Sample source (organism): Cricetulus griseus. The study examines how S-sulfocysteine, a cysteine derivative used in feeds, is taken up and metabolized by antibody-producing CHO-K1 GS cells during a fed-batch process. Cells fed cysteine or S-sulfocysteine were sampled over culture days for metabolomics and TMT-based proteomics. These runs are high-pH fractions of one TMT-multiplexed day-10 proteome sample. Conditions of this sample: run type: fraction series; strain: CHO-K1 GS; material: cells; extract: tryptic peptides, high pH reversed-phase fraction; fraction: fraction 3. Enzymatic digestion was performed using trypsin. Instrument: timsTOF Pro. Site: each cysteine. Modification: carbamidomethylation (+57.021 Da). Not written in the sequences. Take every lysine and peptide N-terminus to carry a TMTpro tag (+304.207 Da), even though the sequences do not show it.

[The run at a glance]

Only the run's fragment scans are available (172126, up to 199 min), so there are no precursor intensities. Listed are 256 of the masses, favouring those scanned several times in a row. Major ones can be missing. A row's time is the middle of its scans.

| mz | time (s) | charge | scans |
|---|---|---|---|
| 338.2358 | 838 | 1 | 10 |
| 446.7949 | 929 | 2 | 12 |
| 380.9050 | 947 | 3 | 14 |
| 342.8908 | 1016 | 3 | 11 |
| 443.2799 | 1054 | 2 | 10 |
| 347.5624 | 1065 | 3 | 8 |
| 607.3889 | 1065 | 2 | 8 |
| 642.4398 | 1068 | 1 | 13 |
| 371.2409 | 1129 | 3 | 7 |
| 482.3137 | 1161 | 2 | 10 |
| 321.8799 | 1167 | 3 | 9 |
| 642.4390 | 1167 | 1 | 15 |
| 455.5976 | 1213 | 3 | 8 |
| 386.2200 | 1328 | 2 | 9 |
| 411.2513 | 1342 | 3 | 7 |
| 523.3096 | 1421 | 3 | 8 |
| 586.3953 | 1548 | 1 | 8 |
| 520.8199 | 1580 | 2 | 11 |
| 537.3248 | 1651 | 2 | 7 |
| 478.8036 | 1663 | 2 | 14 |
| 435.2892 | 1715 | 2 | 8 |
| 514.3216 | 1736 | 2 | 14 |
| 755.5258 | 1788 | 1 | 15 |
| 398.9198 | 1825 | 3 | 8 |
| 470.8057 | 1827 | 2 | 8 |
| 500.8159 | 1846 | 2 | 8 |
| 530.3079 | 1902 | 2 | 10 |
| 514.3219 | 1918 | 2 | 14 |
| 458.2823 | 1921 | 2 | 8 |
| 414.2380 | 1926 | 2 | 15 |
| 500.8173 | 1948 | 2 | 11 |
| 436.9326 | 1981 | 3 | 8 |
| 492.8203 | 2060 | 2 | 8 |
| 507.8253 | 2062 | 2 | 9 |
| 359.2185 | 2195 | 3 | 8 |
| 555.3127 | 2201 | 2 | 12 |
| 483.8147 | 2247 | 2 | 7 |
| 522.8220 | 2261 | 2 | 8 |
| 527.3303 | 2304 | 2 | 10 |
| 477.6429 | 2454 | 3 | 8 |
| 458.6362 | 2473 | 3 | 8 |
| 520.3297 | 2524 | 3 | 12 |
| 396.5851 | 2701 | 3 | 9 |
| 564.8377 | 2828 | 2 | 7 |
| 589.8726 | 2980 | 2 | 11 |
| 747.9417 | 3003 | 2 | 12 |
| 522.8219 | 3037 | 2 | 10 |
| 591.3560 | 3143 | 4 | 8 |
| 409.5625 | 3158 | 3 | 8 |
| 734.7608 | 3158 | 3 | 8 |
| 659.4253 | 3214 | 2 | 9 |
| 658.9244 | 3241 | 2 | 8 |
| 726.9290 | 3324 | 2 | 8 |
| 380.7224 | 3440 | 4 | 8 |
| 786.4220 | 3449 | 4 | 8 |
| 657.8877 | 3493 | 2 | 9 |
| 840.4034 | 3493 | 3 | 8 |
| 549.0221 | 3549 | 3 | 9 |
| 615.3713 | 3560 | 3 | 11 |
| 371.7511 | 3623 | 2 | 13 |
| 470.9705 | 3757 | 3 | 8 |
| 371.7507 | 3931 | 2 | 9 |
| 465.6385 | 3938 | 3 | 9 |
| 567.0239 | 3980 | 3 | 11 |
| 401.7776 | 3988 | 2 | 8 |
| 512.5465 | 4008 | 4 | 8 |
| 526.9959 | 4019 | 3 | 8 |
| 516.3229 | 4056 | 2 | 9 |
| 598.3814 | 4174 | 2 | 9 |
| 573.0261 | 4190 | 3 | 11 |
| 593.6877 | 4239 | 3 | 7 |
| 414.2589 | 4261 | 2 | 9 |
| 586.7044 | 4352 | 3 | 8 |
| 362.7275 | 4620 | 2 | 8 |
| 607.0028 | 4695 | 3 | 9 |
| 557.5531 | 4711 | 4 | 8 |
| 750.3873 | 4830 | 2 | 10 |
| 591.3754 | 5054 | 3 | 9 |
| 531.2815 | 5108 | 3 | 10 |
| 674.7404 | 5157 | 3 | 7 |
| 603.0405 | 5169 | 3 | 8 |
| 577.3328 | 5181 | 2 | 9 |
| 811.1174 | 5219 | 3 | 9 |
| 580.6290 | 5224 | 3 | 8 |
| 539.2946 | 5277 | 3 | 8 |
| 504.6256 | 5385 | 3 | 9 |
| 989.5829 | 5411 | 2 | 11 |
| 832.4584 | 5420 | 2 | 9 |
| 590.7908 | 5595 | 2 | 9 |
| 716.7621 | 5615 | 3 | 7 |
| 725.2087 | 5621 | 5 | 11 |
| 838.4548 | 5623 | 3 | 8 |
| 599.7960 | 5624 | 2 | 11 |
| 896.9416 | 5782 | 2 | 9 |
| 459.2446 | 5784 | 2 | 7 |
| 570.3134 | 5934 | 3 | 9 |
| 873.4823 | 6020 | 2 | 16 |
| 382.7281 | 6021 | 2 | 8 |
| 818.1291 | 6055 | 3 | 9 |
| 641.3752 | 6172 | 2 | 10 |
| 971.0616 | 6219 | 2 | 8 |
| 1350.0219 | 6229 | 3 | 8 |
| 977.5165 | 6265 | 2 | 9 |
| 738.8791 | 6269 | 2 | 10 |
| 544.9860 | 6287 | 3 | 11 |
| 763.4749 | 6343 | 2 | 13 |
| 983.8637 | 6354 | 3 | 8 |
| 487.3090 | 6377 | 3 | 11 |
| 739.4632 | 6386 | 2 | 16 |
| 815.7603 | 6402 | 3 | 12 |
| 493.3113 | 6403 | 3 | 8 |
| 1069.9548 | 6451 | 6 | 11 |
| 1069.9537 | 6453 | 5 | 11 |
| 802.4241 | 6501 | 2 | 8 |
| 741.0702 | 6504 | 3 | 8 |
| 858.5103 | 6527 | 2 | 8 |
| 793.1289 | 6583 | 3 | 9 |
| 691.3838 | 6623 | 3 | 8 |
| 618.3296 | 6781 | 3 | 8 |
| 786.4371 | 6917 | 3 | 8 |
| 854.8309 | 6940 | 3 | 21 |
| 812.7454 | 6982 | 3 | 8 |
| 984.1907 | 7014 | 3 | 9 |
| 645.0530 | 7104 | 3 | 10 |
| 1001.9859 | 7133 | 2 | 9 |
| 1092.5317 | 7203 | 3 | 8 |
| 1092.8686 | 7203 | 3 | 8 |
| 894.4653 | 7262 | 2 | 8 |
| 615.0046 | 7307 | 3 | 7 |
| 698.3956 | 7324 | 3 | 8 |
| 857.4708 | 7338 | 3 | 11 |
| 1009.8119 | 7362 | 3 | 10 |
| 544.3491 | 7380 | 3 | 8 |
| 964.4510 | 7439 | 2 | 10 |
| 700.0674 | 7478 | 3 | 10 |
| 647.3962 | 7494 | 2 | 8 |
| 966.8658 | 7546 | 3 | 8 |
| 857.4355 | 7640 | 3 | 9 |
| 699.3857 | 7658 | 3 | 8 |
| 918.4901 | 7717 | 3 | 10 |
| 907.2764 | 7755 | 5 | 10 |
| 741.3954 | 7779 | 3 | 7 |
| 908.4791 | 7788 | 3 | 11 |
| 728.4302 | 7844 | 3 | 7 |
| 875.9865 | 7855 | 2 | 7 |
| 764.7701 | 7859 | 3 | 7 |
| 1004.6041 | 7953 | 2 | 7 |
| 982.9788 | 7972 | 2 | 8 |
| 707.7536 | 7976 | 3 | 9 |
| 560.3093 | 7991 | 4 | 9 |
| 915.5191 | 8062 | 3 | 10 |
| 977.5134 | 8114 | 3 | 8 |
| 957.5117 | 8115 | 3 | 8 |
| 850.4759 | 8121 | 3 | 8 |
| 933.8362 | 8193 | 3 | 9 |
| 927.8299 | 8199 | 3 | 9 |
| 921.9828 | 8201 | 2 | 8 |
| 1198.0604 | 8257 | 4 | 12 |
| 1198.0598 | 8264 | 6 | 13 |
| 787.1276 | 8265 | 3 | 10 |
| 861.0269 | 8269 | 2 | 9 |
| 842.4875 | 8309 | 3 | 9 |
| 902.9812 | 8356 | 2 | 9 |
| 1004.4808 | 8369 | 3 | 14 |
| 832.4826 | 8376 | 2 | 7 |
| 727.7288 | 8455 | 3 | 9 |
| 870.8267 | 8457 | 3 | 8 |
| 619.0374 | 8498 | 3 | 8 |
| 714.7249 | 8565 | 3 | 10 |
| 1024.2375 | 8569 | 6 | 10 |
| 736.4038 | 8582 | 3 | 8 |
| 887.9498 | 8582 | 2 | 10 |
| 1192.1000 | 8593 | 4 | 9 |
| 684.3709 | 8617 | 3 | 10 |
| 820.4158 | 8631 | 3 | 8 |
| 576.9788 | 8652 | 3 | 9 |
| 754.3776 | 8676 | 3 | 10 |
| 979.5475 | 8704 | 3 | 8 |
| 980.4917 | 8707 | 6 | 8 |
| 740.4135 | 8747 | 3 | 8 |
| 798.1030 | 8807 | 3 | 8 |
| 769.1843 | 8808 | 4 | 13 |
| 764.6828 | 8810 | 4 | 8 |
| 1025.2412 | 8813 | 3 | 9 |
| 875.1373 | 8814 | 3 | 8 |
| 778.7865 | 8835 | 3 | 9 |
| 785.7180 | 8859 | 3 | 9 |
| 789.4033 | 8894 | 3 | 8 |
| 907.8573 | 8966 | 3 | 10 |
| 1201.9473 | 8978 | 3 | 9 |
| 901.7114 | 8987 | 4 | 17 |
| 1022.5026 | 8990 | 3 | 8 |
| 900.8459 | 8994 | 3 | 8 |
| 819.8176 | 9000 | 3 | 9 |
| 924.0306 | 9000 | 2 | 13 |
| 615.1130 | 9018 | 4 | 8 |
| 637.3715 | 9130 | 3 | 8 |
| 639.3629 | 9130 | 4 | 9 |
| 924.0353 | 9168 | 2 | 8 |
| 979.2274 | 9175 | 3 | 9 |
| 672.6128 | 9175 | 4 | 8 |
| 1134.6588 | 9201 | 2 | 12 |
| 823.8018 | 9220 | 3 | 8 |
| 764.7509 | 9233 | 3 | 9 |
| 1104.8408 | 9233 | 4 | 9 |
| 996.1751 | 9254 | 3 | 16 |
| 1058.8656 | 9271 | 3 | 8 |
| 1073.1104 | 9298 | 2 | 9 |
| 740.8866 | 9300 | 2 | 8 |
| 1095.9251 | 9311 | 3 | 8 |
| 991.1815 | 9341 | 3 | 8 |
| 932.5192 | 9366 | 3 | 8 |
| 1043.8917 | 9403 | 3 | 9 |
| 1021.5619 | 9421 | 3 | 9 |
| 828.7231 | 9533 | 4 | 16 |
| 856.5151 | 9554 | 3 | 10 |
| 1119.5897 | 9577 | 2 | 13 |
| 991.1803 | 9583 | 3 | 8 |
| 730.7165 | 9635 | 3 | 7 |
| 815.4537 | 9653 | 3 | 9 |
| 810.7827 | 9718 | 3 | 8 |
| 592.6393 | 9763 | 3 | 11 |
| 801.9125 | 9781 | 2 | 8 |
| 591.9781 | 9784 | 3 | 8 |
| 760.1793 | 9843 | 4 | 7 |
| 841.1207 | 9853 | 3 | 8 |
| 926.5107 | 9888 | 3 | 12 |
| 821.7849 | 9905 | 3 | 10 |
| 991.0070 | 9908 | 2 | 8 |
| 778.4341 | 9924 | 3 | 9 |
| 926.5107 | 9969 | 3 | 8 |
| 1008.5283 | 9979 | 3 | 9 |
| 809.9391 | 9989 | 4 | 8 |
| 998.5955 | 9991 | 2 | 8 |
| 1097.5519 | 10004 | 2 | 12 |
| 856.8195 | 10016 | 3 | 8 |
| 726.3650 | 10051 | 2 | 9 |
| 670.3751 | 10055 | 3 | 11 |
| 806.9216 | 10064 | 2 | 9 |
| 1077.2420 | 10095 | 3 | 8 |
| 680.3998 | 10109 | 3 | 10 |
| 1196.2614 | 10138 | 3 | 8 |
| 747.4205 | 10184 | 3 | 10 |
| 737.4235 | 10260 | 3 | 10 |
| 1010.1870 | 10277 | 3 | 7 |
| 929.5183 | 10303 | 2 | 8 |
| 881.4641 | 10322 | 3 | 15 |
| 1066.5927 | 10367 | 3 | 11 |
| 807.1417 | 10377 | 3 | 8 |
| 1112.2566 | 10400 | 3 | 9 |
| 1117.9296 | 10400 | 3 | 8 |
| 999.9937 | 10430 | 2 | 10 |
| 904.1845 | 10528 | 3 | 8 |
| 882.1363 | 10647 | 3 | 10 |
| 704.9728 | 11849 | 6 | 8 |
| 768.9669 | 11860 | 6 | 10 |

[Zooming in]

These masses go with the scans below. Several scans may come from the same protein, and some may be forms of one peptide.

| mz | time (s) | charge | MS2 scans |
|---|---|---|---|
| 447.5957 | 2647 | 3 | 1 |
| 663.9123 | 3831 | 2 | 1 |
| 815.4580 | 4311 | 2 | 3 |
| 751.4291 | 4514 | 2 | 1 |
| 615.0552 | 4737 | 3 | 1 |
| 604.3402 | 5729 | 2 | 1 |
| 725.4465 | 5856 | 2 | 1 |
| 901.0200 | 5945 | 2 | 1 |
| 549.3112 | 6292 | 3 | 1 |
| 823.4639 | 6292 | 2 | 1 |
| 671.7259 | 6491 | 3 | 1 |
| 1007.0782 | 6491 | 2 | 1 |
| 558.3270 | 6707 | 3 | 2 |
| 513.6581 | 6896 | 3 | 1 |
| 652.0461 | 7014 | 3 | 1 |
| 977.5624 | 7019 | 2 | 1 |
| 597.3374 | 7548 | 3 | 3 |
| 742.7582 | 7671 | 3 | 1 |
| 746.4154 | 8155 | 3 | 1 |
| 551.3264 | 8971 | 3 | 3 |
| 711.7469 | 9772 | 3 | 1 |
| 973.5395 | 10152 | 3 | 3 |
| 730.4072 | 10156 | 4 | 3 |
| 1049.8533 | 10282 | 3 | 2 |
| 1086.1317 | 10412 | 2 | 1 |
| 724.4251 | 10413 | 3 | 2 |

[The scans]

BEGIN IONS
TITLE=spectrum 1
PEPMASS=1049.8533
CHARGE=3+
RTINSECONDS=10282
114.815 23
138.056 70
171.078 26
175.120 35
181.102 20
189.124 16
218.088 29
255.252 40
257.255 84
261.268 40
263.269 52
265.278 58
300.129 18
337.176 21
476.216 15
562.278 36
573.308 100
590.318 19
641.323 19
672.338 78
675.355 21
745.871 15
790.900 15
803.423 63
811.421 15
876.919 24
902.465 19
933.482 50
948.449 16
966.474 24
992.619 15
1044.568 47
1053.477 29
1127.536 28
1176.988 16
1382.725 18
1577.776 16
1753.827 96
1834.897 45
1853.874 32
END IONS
Best candidate: APSGGQELTSEFNMVLESYQLLCNR
Est. probability: 90%
Close rivals: none found
Assigned peaks: 175.120 is y1, 562.278 is y4, 675.355 is y5, 803.423 is y6, 966.474 is y7, 1044.568 is b8, 1753.827 is b14, 1834.897 is b15-H2O

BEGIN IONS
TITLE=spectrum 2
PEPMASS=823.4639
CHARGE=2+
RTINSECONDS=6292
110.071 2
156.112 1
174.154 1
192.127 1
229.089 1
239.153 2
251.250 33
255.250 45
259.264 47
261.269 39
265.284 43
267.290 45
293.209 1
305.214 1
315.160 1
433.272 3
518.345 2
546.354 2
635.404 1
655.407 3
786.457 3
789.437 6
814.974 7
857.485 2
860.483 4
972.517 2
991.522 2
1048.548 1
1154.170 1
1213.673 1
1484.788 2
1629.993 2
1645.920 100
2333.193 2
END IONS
Best candidate: QIQDAMGFK
Est. probability: 90%
Close rivals: none found
Assigned peaks: 655.407 is y3, 786.457 is y4, 857.485 is y5, 972.517 is y6, 1213.673 is y8, 433.272 is b1, 546.354 is b2, 789.437 is b4, 860.483 is b5, 991.522 is b6, 1048.548 is b7, 1645.920 is p, 305.214 is cleaved tag

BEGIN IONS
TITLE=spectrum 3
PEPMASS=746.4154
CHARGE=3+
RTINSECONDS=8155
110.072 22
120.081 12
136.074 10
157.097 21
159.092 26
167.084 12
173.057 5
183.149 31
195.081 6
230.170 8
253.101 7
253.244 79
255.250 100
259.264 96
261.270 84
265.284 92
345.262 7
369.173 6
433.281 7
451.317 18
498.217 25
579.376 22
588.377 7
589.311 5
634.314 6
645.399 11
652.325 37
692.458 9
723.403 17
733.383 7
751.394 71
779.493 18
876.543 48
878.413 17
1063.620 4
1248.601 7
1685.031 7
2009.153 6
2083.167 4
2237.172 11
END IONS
Best candidate: MESVPLGDDLPSLQK
Est. probability: 99%
Close rivals: none found
Assigned peaks: 451.317 is y1, 579.376 is y2, 692.458 is y3, 779.493 is y4, 876.543 is y5, 652.325 is b3, 751.394 is b4, 1248.601 is b9, 634.314 is b3-H2O, 733.383 is b4-H2O, 723.403 is a4, 498.217 is int PLGDD

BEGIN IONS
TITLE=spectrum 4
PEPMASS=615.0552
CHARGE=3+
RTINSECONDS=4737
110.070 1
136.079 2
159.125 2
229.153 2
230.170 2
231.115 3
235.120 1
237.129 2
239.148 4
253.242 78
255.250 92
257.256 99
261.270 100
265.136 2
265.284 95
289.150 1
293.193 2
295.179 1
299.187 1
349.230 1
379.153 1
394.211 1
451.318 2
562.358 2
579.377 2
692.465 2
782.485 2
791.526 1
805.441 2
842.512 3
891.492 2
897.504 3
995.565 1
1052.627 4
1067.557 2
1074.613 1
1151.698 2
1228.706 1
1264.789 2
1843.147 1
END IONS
Best candidate: AKEDVLQK
Est. probability: 90%
Close rivals: none found
Assigned peaks: 451.318 is y1, 579.377 is y2, 692.465 is y3, 791.526 is y4, 1052.627 is b4, 1151.698 is b5, 1264.789 is b6, 562.358 is y2-NH3, 1843.147 is p

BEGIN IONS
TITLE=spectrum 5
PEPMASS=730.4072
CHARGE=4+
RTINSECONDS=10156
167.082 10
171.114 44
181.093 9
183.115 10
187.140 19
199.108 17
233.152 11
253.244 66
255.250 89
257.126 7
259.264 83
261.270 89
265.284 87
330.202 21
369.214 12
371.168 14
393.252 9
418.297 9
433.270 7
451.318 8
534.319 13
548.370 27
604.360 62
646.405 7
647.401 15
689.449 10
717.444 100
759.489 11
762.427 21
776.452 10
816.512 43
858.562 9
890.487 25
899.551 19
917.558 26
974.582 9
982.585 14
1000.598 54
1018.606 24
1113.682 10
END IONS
Best candidate: QTLDQLSEIGQDVGQLLNNPK
Est. probability: 90%
Close rivals: none found
Assigned peaks: 451.318 is y1, 548.370 is y2, 776.452 is y4, 433.270 is b1, 534.319 is b2, 647.401 is b3, 762.427 is b4, 890.487 is b5

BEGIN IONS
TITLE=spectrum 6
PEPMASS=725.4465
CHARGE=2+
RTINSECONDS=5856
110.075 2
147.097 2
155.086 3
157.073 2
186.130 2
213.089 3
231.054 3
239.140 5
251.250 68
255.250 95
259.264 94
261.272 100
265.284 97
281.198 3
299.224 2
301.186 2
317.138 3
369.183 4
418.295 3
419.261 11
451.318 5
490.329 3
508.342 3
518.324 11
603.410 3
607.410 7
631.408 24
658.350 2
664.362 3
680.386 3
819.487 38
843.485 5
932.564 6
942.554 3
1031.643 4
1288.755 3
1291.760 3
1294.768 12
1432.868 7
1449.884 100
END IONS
Best candidate: NVLPDVGK
Est. probability: 99%
Close rivals: none found
Assigned peaks: 451.318 is y1, 508.342 is y2, 607.410 is y3, 819.487 is y5, 932.564 is y6, 1031.643 is y7, 419.261 is b1, 518.324 is b2, 631.408 is b3, 843.485 is b5, 942.554 is b6, 490.329 is a2, 603.410 is a3, 1449.884 is p

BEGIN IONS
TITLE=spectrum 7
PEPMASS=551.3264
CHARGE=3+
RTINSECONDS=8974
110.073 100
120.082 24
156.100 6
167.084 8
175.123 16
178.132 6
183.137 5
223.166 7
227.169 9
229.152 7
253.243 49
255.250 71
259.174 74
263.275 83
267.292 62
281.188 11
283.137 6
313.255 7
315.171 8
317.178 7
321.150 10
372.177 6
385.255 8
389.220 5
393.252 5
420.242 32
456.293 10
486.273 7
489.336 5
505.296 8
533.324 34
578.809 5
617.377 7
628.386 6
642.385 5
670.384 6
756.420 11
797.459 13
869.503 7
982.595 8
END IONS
Best candidate: DLHLLEEIIPR
Est. probability: 99%
Close rivals: none found
Assigned peaks: 385.255 is y3, 756.420 is y6, 869.503 is y7, 982.595 is y8, 420.242 is b1, 533.324 is b2, 670.384 is b3, 642.385 is a3, 372.177 is int LEE, 110.073 is H immonium

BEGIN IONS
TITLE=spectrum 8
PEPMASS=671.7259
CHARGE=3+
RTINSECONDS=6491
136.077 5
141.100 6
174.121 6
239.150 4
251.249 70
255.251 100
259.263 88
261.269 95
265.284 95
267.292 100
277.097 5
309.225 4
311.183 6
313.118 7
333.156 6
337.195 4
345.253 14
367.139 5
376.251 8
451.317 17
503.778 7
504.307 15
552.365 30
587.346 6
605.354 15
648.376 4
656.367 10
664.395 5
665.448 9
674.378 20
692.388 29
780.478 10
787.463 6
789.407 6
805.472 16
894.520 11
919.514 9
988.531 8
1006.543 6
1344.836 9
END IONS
Best candidate: AQTSLNSLNDLTK
Est. probability: 90%
Close rivals: none found
Assigned peaks: 451.317 is y1, 552.365 is y2, 665.448 is y3, 780.478 is y4, 894.520 is y5, 376.251 is b1, 504.307 is b2, 605.354 is b3, 692.388 is b4, 805.472 is b5, 919.514 is b6, 1006.543 is b7, 587.346 is b3-H2O, 674.378 is b4-H2O, 787.463 is b5-H2O, 988.531 is b7-H2O, 664.395 is a4

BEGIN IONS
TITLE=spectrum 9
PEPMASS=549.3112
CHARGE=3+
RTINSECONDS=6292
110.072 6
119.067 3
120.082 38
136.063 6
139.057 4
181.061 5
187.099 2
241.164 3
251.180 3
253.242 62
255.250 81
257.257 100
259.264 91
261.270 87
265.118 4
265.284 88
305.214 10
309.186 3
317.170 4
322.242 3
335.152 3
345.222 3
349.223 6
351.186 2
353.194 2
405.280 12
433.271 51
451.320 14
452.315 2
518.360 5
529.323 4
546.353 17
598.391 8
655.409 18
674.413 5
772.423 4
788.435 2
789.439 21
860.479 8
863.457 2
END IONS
Same neutral mass as scan 2, at another charge and at about the same time. Shared peaks include that scan's b1, b2, b4, b5 and y3.
Best candidate: QIQDAMGFK
Est. probability: 99%
Close rivals: none found
Assigned peaks: 451.320 is y1, 598.391 is y2, 655.409 is y3, 433.271 is b1, 546.353 is b2, 674.413 is b3, 789.439 is b4, 860.479 is b5, 529.323 is b2-NH3, 772.423 is b4-NH3, 405.280 is a1, 518.360 is a2, 120.082 is F immonium, 305.214 is cleaved tag

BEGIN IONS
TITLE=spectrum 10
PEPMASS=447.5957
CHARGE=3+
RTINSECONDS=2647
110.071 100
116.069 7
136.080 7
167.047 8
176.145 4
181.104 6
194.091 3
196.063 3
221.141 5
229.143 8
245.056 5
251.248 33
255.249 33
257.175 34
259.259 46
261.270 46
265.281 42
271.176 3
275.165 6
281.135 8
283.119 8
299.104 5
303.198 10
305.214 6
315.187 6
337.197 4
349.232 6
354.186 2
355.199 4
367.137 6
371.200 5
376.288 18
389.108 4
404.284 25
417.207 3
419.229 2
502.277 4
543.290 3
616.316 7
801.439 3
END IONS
Best candidate: VHALNNVNR
Est. probability: 98%
Close rivals: none found
Assigned peaks: 502.277 is y4, 616.316 is y5, 404.284 is b1, 271.176 is b2++, 371.200 is y3-NH3, 376.288 is a1, 110.071 is H immonium, 305.214 is cleaved tag

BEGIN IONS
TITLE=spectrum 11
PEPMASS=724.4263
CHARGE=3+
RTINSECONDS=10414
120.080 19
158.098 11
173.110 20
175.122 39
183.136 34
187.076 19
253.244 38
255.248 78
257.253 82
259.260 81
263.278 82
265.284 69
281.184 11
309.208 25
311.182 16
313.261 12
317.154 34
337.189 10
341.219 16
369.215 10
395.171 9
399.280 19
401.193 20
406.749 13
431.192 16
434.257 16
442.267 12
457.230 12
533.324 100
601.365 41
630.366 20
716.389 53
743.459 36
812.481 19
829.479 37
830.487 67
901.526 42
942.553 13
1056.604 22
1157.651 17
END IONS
Best candidate: EVPLSALTNILDAELIR
Est. probability: 99%
Close rivals: none found
Assigned peaks: 175.122 is y1, 601.365 is y5, 716.389 is y6, 829.479 is y7, 942.553 is y8, 1056.604 is y9, 1157.651 is y10, 434.257 is b1, 533.324 is b2, 630.366 is b3, 743.459 is b4, 830.487 is b5, 901.526 is b6, 812.481 is b5-H2O, 341.219 is int NIL, 369.215 is int PLSA, 442.267 is int LTNI

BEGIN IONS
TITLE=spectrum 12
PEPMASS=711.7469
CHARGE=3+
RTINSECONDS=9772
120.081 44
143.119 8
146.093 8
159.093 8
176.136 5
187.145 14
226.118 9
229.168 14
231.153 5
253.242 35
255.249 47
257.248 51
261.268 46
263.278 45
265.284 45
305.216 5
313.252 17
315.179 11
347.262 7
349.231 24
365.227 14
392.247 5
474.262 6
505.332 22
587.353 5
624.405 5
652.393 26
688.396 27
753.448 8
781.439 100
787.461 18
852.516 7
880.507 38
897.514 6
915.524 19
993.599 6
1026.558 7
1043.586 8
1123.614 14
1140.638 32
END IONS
Best candidate: SLFEVLPQQVTIDAIR
Est. probability: 99%
Close rivals: none found
Assigned peaks: 474.262 is y4, 587.353 is y5, 688.396 is y6, 787.461 is y7, 915.524 is y8, 1043.586 is y9, 1140.638 is y10, 392.247 is b1, 505.332 is b2, 652.393 is b3, 781.439 is b4, 880.507 is b5, 993.599 is b6, 897.514 is y8-H2O, 1026.558 is y9-NH3, 1123.614 is y10-NH3, 624.405 is a3, 753.448 is a4, 852.516 is a5, 226.118 is int PQ, 120.081 is F immonium, 305.216 is cleaved tag

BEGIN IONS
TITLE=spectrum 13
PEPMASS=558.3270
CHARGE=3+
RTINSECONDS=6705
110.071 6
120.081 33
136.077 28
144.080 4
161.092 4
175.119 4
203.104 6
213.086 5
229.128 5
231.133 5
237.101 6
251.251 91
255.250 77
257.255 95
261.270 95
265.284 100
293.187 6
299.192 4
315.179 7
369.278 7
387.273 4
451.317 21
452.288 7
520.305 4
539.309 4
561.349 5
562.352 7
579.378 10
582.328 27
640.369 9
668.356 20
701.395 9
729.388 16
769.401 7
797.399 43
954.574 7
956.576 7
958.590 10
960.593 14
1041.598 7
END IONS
Best candidate: FSEEIALQK
Est. probability: 99%
Close rivals: none found
Assigned peaks: 451.317 is y1, 579.378 is y2, 452.288 is b1, 539.309 is b2, 668.356 is b3, 797.399 is b4, 562.352 is y2-NH3, 640.369 is a3, 769.401 is a4, 120.081 is F immonium

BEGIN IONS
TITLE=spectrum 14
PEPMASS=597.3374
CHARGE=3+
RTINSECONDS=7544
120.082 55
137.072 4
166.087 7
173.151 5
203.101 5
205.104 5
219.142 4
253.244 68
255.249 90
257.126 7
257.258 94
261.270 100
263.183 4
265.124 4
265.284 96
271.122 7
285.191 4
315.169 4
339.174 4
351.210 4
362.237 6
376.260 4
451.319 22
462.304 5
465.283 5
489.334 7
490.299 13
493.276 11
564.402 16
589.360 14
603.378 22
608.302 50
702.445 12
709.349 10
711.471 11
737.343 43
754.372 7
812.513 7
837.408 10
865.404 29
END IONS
Best candidate: GMDEQLTFLK
Est. probability: 99%
Close rivals: none found
Assigned peaks: 451.319 is y1, 564.402 is y2, 711.471 is y3, 812.513 is y4, 362.237 is b1, 493.276 is b2, 608.302 is b3, 737.343 is b4, 865.404 is b5, 465.283 is a2, 709.349 is a4, 837.408 is a5, 120.082 is F immonium

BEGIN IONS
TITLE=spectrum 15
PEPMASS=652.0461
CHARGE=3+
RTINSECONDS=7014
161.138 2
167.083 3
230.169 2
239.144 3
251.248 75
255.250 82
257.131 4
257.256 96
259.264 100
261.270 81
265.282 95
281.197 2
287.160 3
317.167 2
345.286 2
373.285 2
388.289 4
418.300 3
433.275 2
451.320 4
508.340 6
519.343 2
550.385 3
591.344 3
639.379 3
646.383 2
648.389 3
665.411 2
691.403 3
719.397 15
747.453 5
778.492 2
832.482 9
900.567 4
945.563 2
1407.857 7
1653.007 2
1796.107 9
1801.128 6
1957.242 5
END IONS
Best candidate: QTGQILLEQMGK
Est. probability: 90%
Close rivals: none found
Assigned peaks: 451.320 is y1, 508.340 is y2, 639.379 is y3, 433.275 is b1, 591.344 is b3, 719.397 is b4, 832.482 is b5, 945.563 is b6, 691.403 is a4

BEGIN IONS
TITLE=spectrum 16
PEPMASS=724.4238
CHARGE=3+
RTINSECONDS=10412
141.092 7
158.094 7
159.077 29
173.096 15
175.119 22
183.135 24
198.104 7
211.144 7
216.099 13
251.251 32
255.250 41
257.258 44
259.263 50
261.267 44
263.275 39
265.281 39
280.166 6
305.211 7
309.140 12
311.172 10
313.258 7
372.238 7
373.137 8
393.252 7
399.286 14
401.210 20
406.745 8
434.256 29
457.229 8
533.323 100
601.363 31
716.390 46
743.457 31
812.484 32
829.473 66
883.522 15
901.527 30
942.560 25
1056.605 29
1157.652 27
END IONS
The same precursor as scan 11 and at about the same time. Recurring here: scan 11's b6, y1, y5, y6, y7, y8, y9 and y10.
Best candidate: EVPLSALTNILDAELIR
Est. probability: 99%
Close rivals: none found
Assigned peaks: 175.119 is y1, 601.363 is y5, 716.390 is y6, 829.473 is y7, 942.560 is y8, 1056.605 is y9, 1157.652 is y10, 434.256 is b1, 533.323 is b2, 743.457 is b4, 901.527 is b6, 158.094 is y1-NH3, 812.484 is b5-H2O, 883.522 is b6-H2O, 159.077 is int SA, 211.144 is int PL, 216.099 is int TN, 305.211 is cleaved tag

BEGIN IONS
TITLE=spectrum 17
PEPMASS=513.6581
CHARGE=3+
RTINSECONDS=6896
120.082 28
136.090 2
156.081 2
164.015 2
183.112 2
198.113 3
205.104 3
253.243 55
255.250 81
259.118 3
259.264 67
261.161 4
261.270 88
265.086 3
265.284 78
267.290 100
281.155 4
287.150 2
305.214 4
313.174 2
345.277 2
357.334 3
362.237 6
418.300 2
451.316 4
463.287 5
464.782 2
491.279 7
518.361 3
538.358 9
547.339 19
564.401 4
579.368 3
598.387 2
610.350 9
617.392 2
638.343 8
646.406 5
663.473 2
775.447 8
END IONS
Best candidate: LEVETVIK
Est. probability: 90%
Close rivals: none found
Assigned peaks: 451.316 is y1, 564.401 is y2, 663.473 is y3, 418.300 is b1, 547.339 is b2, 646.406 is b3, 775.447 is b4, 305.214 is cleaved tag

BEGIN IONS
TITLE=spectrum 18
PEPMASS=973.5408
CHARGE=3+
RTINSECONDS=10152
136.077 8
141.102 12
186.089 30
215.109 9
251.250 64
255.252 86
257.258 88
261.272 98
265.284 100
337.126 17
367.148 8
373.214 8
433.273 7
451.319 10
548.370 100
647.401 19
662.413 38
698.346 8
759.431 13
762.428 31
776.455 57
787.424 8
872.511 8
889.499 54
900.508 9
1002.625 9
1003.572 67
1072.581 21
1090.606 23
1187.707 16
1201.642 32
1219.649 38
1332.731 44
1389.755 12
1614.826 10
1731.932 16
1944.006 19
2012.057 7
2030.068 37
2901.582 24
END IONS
The same neutral mass as scan 5, at another charge and at about the same time. Recurring here: that scan's b1, b3, b4, y1, y2 and y4.
Best candidate: QTLDQLSEIGQDVGQLLNNPK
Est. probability: 99%
Close rivals: none found
Assigned peaks: 451.319 is y1, 548.370 is y2, 662.413 is y3, 776.455 is y4, 1002.625 is y6, 1187.707 is y8, 433.273 is b1, 647.401 is b3, 762.428 is b4, 1003.572 is b6, 1090.606 is b7, 1219.649 is b8, 1332.731 is b9, 1389.755 is b10, 2030.068 is b16, 759.431 is y4-NH3, 872.511 is y5-NH3, 1072.581 is b7-H2O, 1201.642 is b8-H2O, 1614.826 is b12-H2O, 2012.057 is b16-H2O, 186.089 is int GQ

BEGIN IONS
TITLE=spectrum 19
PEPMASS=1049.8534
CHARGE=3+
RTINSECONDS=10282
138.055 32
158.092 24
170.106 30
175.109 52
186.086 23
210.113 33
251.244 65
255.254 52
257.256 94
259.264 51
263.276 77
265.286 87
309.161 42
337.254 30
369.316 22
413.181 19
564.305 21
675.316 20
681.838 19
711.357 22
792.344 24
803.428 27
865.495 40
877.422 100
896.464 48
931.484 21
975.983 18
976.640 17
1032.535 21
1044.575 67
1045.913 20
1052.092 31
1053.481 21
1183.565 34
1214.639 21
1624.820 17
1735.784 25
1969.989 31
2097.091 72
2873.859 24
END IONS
Best candidate: APSGGQELTSEFNMVLESYQLLCNR
Est. probability: 60%
Close rivals: anything else - 40%
Assigned peaks: 803.428 is y6, 931.484 is b7, 1044.575 is b8, 158.092 is y1-NH3, 1214.639 is b10-H2O

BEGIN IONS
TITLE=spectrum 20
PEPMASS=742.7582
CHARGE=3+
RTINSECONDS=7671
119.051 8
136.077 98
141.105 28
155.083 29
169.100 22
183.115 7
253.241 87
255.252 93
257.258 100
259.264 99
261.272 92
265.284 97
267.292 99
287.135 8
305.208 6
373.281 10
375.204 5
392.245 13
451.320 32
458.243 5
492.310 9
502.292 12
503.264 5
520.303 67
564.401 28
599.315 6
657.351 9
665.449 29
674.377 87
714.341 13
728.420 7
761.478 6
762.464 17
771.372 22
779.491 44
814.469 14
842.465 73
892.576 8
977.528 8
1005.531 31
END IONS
Best candidate: SQPGPAYLDTLNTLK
Est. probability: 99%
Close rivals: none found
Assigned peaks: 451.320 is y1, 564.401 is y2, 665.449 is y3, 779.491 is y4, 892.576 is y5, 728.420 is y10++, 392.245 is b1, 520.303 is b2, 674.377 is b4, 842.465 is b6, 1005.531 is b7, 761.478 is y4-H2O, 762.464 is y4-NH3, 502.292 is b2-H2O, 657.351 is b4-NH3, 492.310 is a2, 814.469 is a6, 977.528 is a7, 599.315 is int PGPAYL, 136.077 is Y immonium

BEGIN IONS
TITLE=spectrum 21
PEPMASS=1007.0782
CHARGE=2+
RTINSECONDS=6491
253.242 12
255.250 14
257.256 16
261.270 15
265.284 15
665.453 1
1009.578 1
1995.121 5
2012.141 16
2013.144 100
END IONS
Best candidate: AQTSLNSLNDLTK
Est. probability: 60%
Close rivals: anything else - 40%
Assigned peaks: 665.453 is y3, 2013.144 is p

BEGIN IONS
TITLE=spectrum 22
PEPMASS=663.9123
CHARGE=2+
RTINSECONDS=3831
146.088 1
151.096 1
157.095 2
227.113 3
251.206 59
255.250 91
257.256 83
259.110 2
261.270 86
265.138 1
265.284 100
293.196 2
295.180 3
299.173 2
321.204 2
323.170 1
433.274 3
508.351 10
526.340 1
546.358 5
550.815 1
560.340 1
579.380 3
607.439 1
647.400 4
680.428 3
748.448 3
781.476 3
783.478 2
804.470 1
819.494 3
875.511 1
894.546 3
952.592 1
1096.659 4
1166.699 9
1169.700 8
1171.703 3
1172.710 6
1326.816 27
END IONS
Best candidate: QLTTAGK
Est. probability: 85%
Close rivals: anything else - 15%
Assigned peaks: 579.380 is y3, 680.428 is y4, 781.476 is y5, 433.274 is b1, 546.358 is b2, 647.400 is b3, 748.448 is b4, 819.494 is b5

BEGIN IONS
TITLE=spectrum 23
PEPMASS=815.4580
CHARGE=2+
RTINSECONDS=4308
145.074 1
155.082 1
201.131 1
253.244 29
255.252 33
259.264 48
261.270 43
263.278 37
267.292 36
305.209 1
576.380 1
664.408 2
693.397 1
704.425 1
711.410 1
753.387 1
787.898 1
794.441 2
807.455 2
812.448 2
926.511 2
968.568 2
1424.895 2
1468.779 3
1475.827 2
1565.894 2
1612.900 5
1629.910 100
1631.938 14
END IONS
Best candidate: SAIQNTEMK
Est. probability: 90%
Close rivals: none found
Assigned peaks: 711.410 is y3, 812.448 is y4, 926.511 is y5, 704.425 is b4, 693.397 is y3-H2O, 794.441 is y4-H2O, 1629.910 is p

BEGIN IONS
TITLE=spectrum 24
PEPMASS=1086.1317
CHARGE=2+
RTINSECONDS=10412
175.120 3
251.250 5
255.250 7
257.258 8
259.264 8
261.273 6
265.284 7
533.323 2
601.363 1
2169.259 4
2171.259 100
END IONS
The same neutral mass as scan 16, in a different charge state and at about the same time. The peaks in common include that scan's b2, y1 and y5.
Best candidate: EVPLSALTNILDAELIR
Est. probability: 60%
Close rivals: anything else - 40%
Assigned peaks: 175.120 is y1, 601.363 is y5, 533.323 is b2, 2171.259 is p

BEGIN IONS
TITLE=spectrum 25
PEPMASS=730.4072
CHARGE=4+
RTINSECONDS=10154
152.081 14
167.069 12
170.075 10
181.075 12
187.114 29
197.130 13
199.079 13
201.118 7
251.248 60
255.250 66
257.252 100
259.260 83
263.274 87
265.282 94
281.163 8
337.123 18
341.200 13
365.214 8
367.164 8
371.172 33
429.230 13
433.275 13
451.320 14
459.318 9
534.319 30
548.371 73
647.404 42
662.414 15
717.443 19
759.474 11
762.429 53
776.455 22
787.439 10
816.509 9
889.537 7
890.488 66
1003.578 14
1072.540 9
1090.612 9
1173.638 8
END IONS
Same precursor as scan 5 and at about the same time. Recurring here: scan 5's b1, b2, b3, b4, b5, y1, y2 and y4.
Best candidate: QTLDQLSEIGQDVGQLLNNPK
Est. probability: 99%
Close rivals: none found
Assigned peaks: 451.320 is y1, 548.371 is y2, 662.414 is y3, 776.455 is y4, 889.537 is y5, 433.275 is b1, 534.319 is b2, 647.404 is b3, 762.429 is b4, 890.488 is b5, 1003.578 is b6, 1090.612 is b7

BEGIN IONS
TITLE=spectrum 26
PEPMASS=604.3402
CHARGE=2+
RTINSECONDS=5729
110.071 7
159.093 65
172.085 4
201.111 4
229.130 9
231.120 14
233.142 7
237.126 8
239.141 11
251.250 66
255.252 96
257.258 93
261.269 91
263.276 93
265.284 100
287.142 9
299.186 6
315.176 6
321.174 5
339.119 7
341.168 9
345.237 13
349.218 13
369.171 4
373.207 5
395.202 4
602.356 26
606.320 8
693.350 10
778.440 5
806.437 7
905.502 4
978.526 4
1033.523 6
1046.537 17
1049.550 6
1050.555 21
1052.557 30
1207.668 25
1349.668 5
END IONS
Best candidate: WDSLVQR
Est. probability: 90%
Close rivals: none found
Assigned peaks: 602.356 is y5, 606.320 is b2, 693.350 is b3, 806.437 is b4, 905.502 is b5, 778.440 is a4, 1207.668 is p, 159.093 is W immonium

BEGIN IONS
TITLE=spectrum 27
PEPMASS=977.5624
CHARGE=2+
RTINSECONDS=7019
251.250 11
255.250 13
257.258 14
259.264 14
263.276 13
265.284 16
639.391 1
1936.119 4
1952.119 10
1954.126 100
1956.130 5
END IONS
Best candidate: QTGQILLEQMGK
Est. probability: 60%
Close rivals: anything else - 40%
Assigned peaks: 639.391 is y3, 1954.126 is p

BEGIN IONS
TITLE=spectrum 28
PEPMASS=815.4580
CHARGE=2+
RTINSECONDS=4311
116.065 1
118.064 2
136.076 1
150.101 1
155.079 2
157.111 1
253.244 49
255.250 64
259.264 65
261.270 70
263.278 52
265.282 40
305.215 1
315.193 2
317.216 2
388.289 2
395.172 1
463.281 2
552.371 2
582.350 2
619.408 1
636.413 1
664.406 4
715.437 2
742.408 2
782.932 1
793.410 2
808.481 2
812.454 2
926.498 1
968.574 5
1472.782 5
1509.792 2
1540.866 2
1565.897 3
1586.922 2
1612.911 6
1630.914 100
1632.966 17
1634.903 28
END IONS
Best candidate: SAIQNTEMK
Est. probability: 90%
Close rivals: none found
Assigned peaks: 582.350 is y2, 812.454 is y4, 926.498 is y5, 463.281 is b2, 305.215 is cleaved tag

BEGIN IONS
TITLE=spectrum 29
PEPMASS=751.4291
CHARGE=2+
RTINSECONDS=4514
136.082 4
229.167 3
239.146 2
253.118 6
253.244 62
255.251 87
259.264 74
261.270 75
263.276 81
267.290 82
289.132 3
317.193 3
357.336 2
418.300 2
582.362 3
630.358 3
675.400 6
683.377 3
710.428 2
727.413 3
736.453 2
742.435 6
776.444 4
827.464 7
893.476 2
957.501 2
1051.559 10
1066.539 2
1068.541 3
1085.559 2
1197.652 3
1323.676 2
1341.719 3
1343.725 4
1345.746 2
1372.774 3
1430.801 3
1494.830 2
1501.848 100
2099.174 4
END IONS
Best candidate: LQETSGMK
Est. probability: 90%
Close rivals: none found
Assigned peaks: 582.362 is y2, 827.464 is y5, 418.300 is b1, 675.400 is b3, 776.444 is b4, 742.435 is p-H2O++

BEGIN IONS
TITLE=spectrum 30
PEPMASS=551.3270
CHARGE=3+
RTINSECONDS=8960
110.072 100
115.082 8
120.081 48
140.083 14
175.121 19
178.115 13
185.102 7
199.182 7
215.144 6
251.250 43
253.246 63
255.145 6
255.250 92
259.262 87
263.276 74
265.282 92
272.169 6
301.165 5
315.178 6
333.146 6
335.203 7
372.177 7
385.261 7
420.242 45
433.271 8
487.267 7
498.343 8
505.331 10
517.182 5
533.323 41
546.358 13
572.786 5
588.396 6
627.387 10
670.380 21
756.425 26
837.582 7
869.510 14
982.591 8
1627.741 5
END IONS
The same precursor as scan 7 and at about the same time. Shared peaks include that scan's b1, b2, b3, y3, y6, y7 and y8.
Best candidate: DLHLLEEIIPR
Est. probability: 99%
Close rivals: none found
Assigned peaks: 175.121 is y1, 272.169 is y2, 385.261 is y3, 498.343 is y4, 627.387 is y5, 756.425 is y6, 869.510 is y7, 982.591 is y8, 420.242 is b1, 533.323 is b2, 670.380 is b3, 255.145 is y2-NH3, 505.331 is a2, 372.177 is int LEE, 110.072 is H immonium

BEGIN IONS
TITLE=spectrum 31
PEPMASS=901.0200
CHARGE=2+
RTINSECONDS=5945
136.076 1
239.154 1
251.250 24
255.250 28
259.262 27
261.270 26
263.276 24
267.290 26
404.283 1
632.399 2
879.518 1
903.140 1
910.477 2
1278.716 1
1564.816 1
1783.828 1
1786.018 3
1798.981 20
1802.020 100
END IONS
Best candidate: LVDYQAQVEK
Est. probability: 60%
Close rivals: anything else - 40%
Assigned peaks: 632.399 is b3, 136.076 is Y immonium

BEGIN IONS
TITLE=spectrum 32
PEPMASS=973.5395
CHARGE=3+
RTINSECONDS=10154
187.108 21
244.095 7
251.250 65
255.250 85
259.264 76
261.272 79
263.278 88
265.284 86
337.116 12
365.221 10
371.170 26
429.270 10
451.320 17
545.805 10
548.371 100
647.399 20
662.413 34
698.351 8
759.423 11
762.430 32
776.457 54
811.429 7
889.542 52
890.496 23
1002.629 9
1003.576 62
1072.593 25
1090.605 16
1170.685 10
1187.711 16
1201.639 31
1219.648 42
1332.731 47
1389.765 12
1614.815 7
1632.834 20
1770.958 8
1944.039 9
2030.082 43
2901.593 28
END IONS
The same neutral mass as scan 5, in a different charge state and at about the same time. Recurring here: that scan's b3, b4, b5, y1, y2 and y4.
Best candidate: QTLDQLSEIGQDVGQLLNNPK
Est. probability: 99%
Close rivals: none found
Assigned peaks: 451.320 is y1, 548.371 is y2, 662.413 is y3, 776.457 is y4, 889.542 is y5, 1002.629 is y6, 1187.711 is y8, 647.399 is b3, 762.430 is b4, 890.496 is b5, 1003.576 is b6, 1090.605 is b7, 1219.648 is b8, 1332.731 is b9, 1389.765 is b10, 1632.834 is b12, 2030.082 is b16, 759.423 is y4-NH3, 1170.685 is y8-NH3, 1072.593 is b7-H2O, 1201.639 is b8-H2O, 1614.815 is b12-H2O, 244.095 is int DQ

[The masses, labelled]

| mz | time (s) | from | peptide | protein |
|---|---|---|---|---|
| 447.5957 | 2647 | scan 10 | VHALNNVNR | Utrn |
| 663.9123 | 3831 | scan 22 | QLTTAGK | Serpine1 |
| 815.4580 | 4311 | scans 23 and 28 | SAIQNTEMK | Utrn |
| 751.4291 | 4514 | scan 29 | LQETSGMK | Utrn |
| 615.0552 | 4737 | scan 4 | AKEDVLQK | Utrn |
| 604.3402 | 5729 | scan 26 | WDSLVQR | Utrn |
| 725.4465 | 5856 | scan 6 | NVLPDVGK | Utrn |
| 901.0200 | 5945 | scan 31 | LVDYQAQVEK (uncertain) | Utrn, if the peptide is right |
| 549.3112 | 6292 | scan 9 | QIQDAMGFK | Serpine1 |
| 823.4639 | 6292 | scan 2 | QIQDAMGFK | Serpine1 |
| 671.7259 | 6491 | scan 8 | AQTSLNSLNDLTK | Utrn |
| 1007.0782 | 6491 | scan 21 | AQTSLNSLNDLTK (uncertain) | Utrn, if the peptide is right |
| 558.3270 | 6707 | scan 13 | FSEEIALQK | Utrn |
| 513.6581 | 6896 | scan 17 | LEVETVIK | Utrn |
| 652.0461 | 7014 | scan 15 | QTGQILLEQMGK | Utrn |
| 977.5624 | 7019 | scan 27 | QTGQILLEQMGK (uncertain) | Utrn, if the peptide is right |
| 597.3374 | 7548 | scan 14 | GMDEQLTFLK | Utrn |
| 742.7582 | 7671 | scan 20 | SQPGPAYLDTLNTLK | Utrn |
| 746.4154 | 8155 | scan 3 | MESVPLGDDLPSLQK | Utrn |
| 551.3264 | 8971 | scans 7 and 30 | DLHLLEEIIPR | Utrn |
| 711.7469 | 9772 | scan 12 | SLFEVLPQQVTIDAIR | Utrn |
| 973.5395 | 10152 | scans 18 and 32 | QTLDQLSEIGQDVGQLLNNPK | Utrn |
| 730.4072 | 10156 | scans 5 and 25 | QTLDQLSEIGQDVGQLLNNPK | Utrn |
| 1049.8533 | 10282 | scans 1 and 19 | APSGGQELTSEFNMVLESYQLLCNR | Utrn |
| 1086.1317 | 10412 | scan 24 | EVPLSALTNILDAELIR (uncertain) | Serpine1, if the peptide is right |
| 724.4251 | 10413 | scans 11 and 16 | EVPLSALTNILDAELIR | Serpine1 |

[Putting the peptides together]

- Scans 1, 3, 4, 5, 6, 7, 8, 10, 12, 13, 14, 15, 17, 18, 20, 23, 25, 26, 28, 29, 30 and 32: 17 peptides of Utrophin (Utrn, A0A8C2MXZ2). These scans cover residues 87-95, 249-264, 444-458, 585-605, 621-627, 708-716, 721-728, 750-761, 906-920, 930-942, 977-984, 1007-1017, 1109-1117, 1171-1178, 1196-1220, 1490-1497 and 1513-1522 of its 3430 residues. Scans 19, 21, 27 and 31 may belong here too.
- Scans 2, 9, 11, 16 and 22: 3 peptides of Plasminogen activator inhibitor 1 (Serpine1, A0A3L7HLU5). These scans cover residues 70-76, 80-88 and 267-283 of its 402 residues. Scan 24 may belong here too.